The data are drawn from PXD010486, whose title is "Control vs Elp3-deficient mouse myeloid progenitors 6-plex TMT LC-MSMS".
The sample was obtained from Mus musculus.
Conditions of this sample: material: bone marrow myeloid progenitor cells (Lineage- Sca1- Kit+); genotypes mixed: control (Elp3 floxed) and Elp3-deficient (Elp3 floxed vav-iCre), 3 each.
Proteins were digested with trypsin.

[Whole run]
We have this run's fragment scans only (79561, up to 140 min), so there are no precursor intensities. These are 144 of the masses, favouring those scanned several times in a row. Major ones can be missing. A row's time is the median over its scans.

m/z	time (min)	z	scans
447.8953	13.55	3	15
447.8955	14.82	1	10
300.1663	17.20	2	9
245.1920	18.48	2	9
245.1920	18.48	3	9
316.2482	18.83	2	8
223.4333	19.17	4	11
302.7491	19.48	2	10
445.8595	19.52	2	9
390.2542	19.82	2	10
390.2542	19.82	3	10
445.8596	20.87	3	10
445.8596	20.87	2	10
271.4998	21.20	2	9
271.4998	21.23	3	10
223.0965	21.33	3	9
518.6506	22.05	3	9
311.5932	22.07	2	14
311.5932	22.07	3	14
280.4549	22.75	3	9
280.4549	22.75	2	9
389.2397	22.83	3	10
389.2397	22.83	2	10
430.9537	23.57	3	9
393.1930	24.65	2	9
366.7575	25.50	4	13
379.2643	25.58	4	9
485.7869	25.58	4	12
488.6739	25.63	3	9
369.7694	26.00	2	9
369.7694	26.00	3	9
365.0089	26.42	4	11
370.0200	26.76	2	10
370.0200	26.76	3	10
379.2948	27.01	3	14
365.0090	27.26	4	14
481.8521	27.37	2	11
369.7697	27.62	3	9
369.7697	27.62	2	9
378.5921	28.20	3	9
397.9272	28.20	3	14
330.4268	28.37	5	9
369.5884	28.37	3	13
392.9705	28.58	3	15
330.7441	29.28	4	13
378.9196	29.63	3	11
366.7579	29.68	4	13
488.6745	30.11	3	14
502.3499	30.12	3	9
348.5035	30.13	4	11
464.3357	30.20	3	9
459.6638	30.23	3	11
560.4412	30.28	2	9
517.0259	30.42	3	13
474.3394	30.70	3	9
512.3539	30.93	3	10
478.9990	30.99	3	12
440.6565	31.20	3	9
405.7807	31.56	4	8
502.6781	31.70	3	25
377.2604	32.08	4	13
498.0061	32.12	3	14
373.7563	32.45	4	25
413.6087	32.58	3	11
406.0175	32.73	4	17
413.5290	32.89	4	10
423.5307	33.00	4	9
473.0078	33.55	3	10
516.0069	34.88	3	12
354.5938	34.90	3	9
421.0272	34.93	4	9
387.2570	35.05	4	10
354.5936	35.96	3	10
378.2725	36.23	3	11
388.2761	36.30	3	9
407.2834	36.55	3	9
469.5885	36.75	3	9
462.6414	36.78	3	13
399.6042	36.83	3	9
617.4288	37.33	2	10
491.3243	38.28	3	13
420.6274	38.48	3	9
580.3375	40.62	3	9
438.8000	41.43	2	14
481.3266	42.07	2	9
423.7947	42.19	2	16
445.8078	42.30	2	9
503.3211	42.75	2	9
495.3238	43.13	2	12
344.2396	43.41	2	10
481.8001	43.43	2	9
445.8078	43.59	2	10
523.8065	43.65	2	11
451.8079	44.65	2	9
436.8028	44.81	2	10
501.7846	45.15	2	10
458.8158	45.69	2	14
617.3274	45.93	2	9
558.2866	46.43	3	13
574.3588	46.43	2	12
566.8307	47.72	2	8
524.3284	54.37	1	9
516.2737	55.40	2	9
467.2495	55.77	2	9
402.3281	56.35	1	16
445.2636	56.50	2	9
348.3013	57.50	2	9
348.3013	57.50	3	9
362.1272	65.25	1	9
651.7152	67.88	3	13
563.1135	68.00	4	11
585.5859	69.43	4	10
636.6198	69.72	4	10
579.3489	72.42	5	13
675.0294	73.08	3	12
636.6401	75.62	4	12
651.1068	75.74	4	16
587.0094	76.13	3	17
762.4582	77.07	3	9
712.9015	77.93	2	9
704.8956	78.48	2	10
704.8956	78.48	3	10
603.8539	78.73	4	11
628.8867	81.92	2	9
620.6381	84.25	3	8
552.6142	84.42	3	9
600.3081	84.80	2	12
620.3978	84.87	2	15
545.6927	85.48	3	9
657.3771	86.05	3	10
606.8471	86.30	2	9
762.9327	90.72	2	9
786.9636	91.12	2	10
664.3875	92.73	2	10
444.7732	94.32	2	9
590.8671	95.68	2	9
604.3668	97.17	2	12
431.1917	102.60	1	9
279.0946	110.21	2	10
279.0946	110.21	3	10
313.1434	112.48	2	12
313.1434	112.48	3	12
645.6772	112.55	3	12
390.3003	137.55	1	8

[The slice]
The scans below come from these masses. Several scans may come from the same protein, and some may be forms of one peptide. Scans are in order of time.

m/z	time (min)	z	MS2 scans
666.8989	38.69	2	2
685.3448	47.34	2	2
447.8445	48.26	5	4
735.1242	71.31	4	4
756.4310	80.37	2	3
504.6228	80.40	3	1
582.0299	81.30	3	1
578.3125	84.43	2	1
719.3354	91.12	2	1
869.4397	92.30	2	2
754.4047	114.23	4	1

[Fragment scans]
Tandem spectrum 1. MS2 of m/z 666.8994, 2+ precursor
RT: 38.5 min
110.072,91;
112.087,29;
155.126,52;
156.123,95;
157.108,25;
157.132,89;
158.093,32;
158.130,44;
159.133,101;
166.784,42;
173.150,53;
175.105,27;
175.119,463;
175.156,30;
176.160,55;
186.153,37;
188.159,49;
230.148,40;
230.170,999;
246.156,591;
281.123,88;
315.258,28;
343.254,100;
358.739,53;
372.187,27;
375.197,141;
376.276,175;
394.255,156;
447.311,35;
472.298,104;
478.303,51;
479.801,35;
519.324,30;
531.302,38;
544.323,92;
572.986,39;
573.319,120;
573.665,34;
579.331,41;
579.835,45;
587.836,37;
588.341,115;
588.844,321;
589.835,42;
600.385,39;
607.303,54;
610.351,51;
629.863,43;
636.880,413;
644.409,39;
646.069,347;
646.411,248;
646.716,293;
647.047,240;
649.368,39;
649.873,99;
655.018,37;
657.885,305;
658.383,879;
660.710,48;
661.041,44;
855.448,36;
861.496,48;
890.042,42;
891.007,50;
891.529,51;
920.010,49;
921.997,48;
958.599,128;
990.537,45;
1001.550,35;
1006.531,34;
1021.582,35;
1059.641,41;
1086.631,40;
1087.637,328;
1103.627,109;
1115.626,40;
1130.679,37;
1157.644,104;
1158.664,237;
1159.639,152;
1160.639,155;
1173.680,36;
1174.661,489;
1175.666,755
Assignment: (tmt)-LEK(tmt)EEAR
P(correct): 80%
From: cAMP-dependent protein kinase type I-alpha regulatory subunit (Prkar1a, Q9DBC7), if the peptide is right
Peak annotations:
175.12  y1
246.16  y2
375.20  y3
861.50  y5
990.54  y6
343.25  b1
472.30  b2
958.60  b4
479.80  b4^2
1087.64  b5
544.32  b5^2
1158.66  b6
579.84  b6^2
157.11  y1-H2O
158.09  y1-NH3
315.26  a1
1059.64  a5
1130.68  a6
657.89  p-H2O^2
658.38  p-NH3^2
112.09  R-NH3 immonium
230.17  intact tag

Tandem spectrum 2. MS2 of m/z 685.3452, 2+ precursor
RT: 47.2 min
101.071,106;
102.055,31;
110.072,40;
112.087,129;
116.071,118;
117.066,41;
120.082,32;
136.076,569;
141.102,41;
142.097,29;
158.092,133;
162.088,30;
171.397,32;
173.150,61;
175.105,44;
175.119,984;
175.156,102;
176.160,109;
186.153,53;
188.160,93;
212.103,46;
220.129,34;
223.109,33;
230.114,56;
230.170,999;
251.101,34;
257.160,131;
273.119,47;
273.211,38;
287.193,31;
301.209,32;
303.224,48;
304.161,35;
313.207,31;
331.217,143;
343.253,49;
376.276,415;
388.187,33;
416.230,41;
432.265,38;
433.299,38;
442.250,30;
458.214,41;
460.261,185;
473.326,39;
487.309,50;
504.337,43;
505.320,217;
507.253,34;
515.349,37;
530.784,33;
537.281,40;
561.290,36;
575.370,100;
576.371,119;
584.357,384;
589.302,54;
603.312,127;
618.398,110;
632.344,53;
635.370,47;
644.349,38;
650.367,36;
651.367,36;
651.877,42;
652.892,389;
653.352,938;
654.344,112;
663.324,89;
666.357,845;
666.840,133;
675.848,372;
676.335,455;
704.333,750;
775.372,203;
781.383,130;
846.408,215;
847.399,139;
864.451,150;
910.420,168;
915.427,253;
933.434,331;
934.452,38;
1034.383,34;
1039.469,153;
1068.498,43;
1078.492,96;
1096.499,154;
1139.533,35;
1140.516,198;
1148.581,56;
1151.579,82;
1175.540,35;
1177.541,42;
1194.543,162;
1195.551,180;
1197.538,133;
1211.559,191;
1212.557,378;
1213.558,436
Assignment: (tmt)-TEEDAASYVR
P(correct): 99%
From: cAMP-dependent protein kinase type I-alpha regulatory subunit (Prkar1a, Q9DBC7)
Peak annotations:
175.12  y1
666.36  y6
781.38  y7
910.42  y8
1039.47  y9
331.22  b1
460.26  b2
589.30  b3
704.33  b4
775.37  b5
846.41  b6
933.43  b7
1096.50  b8
158.09  y1-NH3
257.16  y2-NH3
507.25  y4-NH3
442.25  b2-H2O
915.43  b7-H2O
1078.49  b8-H2O
303.22  a1
432.27  a2
1068.50  a8
676.34  p-H2O^2
212.10  AAS-H2O internal
223.11  SY-CO internal
230.11  AAS internal
251.10  SY internal
102.06  E immonium
112.09  R-NH3 immonium
136.08  Y immonium
230.17  intact tag

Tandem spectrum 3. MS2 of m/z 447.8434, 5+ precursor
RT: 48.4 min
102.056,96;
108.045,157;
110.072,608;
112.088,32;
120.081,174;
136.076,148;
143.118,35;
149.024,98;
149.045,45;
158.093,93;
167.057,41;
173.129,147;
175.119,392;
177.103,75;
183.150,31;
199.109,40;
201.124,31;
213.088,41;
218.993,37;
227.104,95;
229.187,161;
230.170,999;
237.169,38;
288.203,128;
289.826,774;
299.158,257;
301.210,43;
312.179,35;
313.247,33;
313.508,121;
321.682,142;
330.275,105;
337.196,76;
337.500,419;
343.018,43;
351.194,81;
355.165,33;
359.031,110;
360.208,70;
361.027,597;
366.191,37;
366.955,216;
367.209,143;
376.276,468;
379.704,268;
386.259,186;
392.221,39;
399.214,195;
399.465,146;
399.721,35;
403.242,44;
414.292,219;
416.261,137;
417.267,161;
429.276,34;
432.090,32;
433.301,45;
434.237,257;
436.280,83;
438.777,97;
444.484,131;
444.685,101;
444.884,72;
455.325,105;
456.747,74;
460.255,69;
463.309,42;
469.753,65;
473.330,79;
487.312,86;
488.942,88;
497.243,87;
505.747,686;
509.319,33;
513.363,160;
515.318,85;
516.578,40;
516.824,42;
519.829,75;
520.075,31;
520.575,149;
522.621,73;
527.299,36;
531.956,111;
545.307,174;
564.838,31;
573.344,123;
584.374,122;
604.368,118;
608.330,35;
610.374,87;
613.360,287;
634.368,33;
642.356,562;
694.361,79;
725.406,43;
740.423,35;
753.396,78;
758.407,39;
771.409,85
Assignment: (tmt)-RGEEGHDPK(tmt)EPEQLR
P(correct): 99%
From: Heterogeneous nuclear ribonucleoprotein A3 (Hnrnpa3, Q8BG05)
Peak annotations:
175.12  y1
288.20  y2
416.26  y3
545.31  y4
642.36  y5
321.68  y5^2
771.41  y6
564.84  y7^2
613.36  y8^2
351.19  b4^2
758.41  b5
379.70  b5^2
299.16  b6^3
505.75  b7^2
337.50  b7^3
488.94  b9^3
531.96  b10^3
158.09  y1-NH3
527.30  y4-H2O
753.40  y6-H2O
102.06  E immonium
110.07  H immonium
112.09  R-NH3 immonium
230.17  intact tag

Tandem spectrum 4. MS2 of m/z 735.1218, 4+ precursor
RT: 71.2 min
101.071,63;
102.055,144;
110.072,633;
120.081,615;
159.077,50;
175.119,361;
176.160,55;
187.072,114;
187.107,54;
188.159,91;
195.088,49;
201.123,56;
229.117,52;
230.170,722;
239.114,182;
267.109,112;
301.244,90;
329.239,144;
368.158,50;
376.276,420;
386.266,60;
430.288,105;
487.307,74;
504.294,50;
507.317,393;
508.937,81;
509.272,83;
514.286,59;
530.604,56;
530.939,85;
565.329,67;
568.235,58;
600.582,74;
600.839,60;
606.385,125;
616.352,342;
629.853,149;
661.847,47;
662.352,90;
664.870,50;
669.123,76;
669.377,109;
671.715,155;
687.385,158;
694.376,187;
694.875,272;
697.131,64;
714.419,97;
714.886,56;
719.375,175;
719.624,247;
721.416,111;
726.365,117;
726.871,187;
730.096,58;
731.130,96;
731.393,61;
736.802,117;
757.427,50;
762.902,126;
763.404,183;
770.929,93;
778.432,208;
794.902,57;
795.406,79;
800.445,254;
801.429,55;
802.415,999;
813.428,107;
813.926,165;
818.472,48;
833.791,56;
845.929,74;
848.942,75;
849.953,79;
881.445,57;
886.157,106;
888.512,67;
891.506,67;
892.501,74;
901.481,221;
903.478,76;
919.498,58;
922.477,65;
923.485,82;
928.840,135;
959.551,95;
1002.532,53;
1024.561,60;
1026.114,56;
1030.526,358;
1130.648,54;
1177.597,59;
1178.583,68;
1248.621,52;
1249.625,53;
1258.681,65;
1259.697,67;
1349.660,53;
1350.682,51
Assignment: (tmt)-VTGEADVEFATHEEAVAAM(ox)SK(tmt)DR
P(correct): 99%
From: Heterogeneous nuclear ribonucleoprotein F (Hnrnpf, Q9Z2X1)
Peak annotations:
175.12  y1
661.85  y10^2
726.37  y11^2
794.90  y12^2
329.24  b1
430.29  b2
487.31  b3
616.35  b4
687.39  b5
802.42  b6
901.48  b7
1030.53  b8
1177.60  b9
1248.62  b10
1349.66  b11
888.51  y6-CH4SO
959.55  y7-CH4SO
629.85  y10-CH4SO^2
694.38  y11-CH4SO^2
762.90  y12-CH4SO^2
669.38  b5-H2O
301.24  a1
1002.53  a8
368.16  THE internal
102.06  E immonium
110.07  H immonium
120.08  F immonium
230.17  intact tag
694.88  y11-CH4SO^2 isotope
726.87  y11^2 isotope
763.40  y12-CH4SO^2 isotope
795.41  y12^2 isotope
1249.63  b10 isotope

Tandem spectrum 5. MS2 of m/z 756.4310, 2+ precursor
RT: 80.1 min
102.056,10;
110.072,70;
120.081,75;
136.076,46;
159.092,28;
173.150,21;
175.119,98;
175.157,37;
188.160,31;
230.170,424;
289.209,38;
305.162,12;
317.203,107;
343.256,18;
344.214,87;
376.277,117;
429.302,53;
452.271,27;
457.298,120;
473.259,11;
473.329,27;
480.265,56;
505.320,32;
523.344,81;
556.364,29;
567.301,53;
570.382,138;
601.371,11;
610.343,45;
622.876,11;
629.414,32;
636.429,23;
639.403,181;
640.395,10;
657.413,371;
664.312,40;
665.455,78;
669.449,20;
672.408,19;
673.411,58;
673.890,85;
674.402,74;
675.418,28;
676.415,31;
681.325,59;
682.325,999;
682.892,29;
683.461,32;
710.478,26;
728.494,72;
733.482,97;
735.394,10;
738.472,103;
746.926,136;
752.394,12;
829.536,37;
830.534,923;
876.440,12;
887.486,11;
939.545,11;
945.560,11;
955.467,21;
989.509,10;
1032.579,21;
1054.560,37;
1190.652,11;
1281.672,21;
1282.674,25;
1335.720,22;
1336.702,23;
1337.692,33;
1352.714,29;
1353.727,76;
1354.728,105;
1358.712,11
Assignment: (tmt)-SYSDPPLK(tmt)F
P(correct): 99%
From: Heterogeneous nuclear ribonucleoprotein F (Hnrnpf, Q9Z2X1)
Peak annotations:
523.34  y2
636.43  y3
733.48  y4
830.53  y5
945.56  y6
317.20  b1
480.27  b2
567.30  b3
682.33  b4
989.51  b7
673.89  b8^2
664.31  b4-H2O
289.21  a1
452.27  a2
665.46  PPLK(tmt) internal
120.08  F immonium
136.08  Y immonium
230.17  intact tag

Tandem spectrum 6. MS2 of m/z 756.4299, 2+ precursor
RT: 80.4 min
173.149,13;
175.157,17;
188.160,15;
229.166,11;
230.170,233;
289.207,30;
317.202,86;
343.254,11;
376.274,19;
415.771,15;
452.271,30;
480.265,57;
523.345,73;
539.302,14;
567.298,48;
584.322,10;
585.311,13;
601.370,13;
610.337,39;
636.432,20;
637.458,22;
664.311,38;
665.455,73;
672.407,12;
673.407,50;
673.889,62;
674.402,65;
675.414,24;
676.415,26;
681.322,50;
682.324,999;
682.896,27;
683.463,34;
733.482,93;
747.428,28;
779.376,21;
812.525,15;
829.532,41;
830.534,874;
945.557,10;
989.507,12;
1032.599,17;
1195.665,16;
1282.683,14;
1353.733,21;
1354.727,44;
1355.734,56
Same precursor as scan 5 and at about the same time. Shared peaks include scan 5's b4, b7, b8^2, y2, y3, y4, y5 and y6.
Assignment: (tmt)-SYSDPPLK(tmt)F
P(correct): 99%
From: Heterogeneous nuclear ribonucleoprotein F (Hnrnpf, Q9Z2X1)
Peak annotations:
523.35  y2
636.43  y3
733.48  y4
830.53  y5
415.77  y5^2
945.56  y6
1032.60  y7
1195.67  y8
317.20  b1
480.27  b2
567.30  b3
682.32  b4
779.38  b5
989.51  b7
673.89  b8^2
664.31  b4-H2O
289.21  a1
452.27  a2
539.30  a3
747.43  p-H2O^2
665.46  PPLK(tmt) internal
230.17  intact tag

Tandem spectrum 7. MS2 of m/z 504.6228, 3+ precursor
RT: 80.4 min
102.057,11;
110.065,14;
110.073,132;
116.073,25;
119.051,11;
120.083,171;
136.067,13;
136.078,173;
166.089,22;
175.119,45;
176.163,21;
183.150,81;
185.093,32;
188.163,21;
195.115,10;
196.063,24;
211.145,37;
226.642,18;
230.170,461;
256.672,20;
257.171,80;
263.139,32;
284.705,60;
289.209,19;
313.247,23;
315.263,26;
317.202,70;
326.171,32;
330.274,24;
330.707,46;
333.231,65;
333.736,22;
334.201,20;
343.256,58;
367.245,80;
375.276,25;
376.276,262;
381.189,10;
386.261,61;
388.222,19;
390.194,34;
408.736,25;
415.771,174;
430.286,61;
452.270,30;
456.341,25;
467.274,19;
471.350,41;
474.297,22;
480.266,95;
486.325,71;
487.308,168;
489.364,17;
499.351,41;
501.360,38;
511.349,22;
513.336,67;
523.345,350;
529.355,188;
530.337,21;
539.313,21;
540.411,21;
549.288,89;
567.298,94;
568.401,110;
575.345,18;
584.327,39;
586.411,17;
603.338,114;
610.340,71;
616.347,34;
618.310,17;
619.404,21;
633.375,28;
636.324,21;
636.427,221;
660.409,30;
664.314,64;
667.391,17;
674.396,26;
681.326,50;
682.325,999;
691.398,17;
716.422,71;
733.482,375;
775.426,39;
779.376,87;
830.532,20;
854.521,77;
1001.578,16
Same neutral mass as scan 5, at another charge and at about the same time. Shared peaks include scan 5's b1, b2, b3, b4, y2, y3, y4 and y5.
Assignment: (tmt)-SYSDPPLK(tmt)F
P(correct): 99%
From: Heterogeneous nuclear ribonucleoprotein F (Hnrnpf, Q9Z2X1)
Peak annotations:
166.09  y1
523.35  y2
636.43  y3
733.48  y4
367.25  y4^2
830.53  y5
415.77  y5^2
317.20  b1
480.27  b2
567.30  b3
682.33  b4
779.38  b5
619.40  y3-NH3
549.29  b3-H2O
664.31  b4-H2O
289.21  a1
452.27  a2
183.15  PL-CO internal
195.12  PP internal
211.15  PL internal
471.35  LK(tmt) internal
568.40  PLK(tmt) internal
120.08  F immonium
136.08  Y immonium
230.17  intact tag

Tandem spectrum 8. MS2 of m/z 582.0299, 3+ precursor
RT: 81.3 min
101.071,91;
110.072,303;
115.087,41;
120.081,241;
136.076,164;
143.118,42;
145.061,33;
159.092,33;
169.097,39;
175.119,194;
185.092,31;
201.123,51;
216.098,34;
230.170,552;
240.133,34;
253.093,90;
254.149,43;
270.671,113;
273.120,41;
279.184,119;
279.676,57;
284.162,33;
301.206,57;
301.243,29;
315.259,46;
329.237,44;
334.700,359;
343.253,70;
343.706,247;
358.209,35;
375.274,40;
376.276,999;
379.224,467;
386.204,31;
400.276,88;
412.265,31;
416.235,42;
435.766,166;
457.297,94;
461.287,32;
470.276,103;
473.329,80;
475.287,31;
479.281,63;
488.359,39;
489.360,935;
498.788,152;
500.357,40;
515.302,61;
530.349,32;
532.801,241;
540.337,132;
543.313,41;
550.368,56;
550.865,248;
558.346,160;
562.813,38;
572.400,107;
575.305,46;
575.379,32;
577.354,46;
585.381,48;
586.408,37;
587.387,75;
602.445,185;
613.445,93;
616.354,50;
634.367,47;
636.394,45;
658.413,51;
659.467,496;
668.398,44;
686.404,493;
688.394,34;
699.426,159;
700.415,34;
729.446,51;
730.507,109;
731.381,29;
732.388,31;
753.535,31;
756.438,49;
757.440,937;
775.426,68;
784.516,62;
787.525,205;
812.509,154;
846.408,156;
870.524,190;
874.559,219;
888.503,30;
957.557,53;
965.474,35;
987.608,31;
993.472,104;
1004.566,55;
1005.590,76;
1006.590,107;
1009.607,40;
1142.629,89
Assignment: (tmt)-AVGTQALSGAGLLK(tmt)
P(correct): 99%
From: Sorting nexin-1 (Snx1, Q9WV80)
Peak annotations:
376.28  y1
489.36  y2
602.45  y3
659.47  y4
730.51  y5
787.53  y6
874.56  y7
301.21  b1
400.28  b2
457.30  b3
558.35  b4
686.40  b5
757.44  b6
870.52  b7
957.56  b8
1142.63  b11
540.34  b4-H2O
668.40  b5-H2O
530.35  a4
658.41  a5
729.45  a6
145.06  SG internal
201.12  LS internal
216.10  SGA internal
273.12  SGAG internal
386.20  VGTQ internal
101.07  Q immonium
230.17  intact tag

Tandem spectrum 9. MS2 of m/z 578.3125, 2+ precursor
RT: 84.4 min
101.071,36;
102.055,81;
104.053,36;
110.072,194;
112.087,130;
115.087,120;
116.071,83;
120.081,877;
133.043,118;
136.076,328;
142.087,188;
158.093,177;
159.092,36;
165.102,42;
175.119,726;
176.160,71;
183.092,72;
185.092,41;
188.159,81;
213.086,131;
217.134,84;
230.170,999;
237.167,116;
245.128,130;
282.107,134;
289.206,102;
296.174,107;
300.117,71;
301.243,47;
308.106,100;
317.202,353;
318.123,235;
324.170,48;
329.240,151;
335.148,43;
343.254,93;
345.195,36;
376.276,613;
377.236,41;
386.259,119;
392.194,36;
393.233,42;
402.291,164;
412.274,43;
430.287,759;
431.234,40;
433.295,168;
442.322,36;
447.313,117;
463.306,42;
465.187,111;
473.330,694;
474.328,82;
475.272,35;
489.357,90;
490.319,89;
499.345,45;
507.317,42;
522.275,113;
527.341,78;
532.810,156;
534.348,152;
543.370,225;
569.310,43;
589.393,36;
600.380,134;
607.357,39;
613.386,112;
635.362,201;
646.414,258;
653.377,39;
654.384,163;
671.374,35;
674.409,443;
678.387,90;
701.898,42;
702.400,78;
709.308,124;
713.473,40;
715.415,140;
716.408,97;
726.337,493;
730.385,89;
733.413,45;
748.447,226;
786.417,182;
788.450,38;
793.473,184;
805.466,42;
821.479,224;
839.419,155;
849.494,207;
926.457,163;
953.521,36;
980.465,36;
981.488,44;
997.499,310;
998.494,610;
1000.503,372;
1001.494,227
Assignment: (tmt)-SLPFFC(cam)R
P(correct): 98%
From: Riboflavin kinase (Rfk, Q8CFV9)
Peak annotations:
175.12  y1
335.15  y2
726.34  y5
839.42  y6
317.20  b1
430.29  b2
527.34  b3
674.41  b4
821.48  b5
158.09  y1-NH3
318.12  y2-NH3
465.19  y3-NH3
709.31  y5-NH3
412.27  b2-H2O
289.21  a1
402.29  a2
499.35  a3
646.41  a4
569.31  p-H2O^2
112.09  R-NH3 immonium
120.08  F immonium
133.04  C(cam) immonium
230.17  intact tag

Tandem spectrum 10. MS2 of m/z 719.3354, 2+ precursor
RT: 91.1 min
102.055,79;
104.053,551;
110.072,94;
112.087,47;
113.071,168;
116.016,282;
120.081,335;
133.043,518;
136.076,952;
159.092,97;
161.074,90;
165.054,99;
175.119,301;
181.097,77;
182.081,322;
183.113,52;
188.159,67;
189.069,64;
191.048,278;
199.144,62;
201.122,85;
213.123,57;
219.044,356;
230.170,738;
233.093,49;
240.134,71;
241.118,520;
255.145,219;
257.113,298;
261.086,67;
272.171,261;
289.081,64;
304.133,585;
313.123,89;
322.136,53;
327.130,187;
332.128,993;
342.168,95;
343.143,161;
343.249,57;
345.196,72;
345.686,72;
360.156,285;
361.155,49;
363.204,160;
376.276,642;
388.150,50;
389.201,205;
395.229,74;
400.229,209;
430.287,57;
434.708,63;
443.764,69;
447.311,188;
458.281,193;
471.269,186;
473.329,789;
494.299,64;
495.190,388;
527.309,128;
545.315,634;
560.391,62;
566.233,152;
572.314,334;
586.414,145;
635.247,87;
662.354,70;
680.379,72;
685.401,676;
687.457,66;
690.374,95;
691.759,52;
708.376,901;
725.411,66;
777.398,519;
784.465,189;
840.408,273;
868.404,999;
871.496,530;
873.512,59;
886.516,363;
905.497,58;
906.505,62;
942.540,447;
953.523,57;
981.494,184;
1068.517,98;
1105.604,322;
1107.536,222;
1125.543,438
Assignment: (tmt)-DLSYC(cam)LSGMY
P(correct): 99%
From: Heterogeneous nuclear ribonucleoprotein F (Hnrnpf, Q9Z2X1)
Peak annotations:
182.08  y1
313.12  y2
345.20  b1
458.28  b2
545.32  b3
708.38  b4
868.40  b5
981.49  b6
1068.52  b7
1125.54  b8
527.31  b3-H2O
690.37  b4-H2O
1107.54  b8-H2O
430.29  a2
680.38  a4
840.41  a5
343.14  C(cam)LS-H2O internal
361.16  C(cam)LS internal
104.05  M immonium
133.04  C(cam) immonium
136.08  Y immonium
230.17  intact tag

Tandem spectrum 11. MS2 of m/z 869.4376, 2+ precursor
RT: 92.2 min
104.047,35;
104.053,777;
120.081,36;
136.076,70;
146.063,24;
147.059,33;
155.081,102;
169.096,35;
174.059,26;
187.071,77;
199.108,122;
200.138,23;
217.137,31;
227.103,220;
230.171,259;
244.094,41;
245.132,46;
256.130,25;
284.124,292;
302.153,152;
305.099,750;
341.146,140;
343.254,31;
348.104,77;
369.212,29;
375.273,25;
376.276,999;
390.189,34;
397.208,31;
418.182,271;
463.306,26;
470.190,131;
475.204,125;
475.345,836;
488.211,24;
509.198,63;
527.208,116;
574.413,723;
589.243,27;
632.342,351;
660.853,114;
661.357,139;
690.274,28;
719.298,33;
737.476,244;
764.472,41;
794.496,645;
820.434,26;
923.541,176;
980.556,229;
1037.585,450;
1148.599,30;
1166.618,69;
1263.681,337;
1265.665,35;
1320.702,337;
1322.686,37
Assignment: (ac)-MMLGPEGGEGYVVK(tmt)
P(correct): 90%
From: Heterogeneous nuclear ribonucleoprotein F (Hnrnpf, Q9Z2X1)
Peak annotations:
376.28  y1
475.35  y2
574.41  y3
737.48  y4
794.50  y5
923.54  y6
980.56  y7
1037.59  y8
1166.62  y9
1263.68  y10
632.34  y10^2
1320.70  y11
660.85  y11^2
174.06  b1
305.10  b2
418.18  b3
475.20  b4
146.06  a1
390.19  a3
155.08  GP internal
187.07  EG internal
199.11  PE-CO internal
217.14  ML-CO internal
227.10  PE internal
244.09  EGG internal
245.13  ML internal
284.12  GPE internal
302.15  MLG internal
341.15  GPEG internal
397.21  LGPE internal
470.19  PEGGE internal
527.21  PEGGEG internal
104.05  M immonium
136.08  Y immonium
230.17  intact tag
661.36  y11^2 isotope

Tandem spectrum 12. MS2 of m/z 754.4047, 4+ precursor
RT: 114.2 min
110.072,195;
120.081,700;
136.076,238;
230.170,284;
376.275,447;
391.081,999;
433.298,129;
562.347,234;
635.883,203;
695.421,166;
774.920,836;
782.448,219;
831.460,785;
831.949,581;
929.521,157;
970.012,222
Assignment: (tmt)-GLPYK(tmt)ATEN(deam)DIYNFFSPLNPVR
P(correct): 75%
From: Heterogeneous nuclear ribonucleoprotein F (Hnrnpf, Q9Z2X1), if the peptide is right
Peak annotations:
695.42  y6
782.45  y7
929.52  y8
774.92  b10^2
831.46  b11^2
970.01  b13^2
120.08  F immonium
136.08  Y immonium
230.17  intact tag

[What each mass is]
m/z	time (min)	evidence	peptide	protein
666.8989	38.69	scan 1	(tmt)-LEK(tmt)EEAR (uncertain)	Prkar1a, if the peptide is right
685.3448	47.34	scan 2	(tmt)-TEEDAASYVR	Prkar1a
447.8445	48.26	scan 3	(tmt)-RGEEGHDPK(tmt)EPEQLR	Hnrnpa3
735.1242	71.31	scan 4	(tmt)-VTGEADVEFATHEEAVAAM(ox)SK(tmt)DR	Hnrnpf
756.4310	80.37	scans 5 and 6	(tmt)-SYSDPPLK(tmt)F	Hnrnpf
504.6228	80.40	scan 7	(tmt)-SYSDPPLK(tmt)F	Hnrnpf
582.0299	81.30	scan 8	(tmt)-AVGTQALSGAGLLK(tmt)	Snx1
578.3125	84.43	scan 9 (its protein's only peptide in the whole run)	(tmt)-SLPFFC(cam)R	Rfk (rests on one peptide)
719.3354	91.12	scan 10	(tmt)-DLSYC(cam)LSGMY	Hnrnpf
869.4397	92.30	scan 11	(ac)-MMLGPEGGEGYVVK(tmt)	Hnrnpf
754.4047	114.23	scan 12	(tmt)-GLPYK(tmt)ATEN(deam)DIYNFFSPLNPVR (uncertain)	Hnrnpf, if the peptide is right

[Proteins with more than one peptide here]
- Scans 4, 5, 6, 7, 10 and 11: 4 peptides of Heterogeneous nuclear ribonucleoprotein F (Hnrnpf, Q9Z2X1). These scans cover residues 1-14, 193-201, 263-272 and 327-349 of its 415 residues. Scan 12 may belong here too.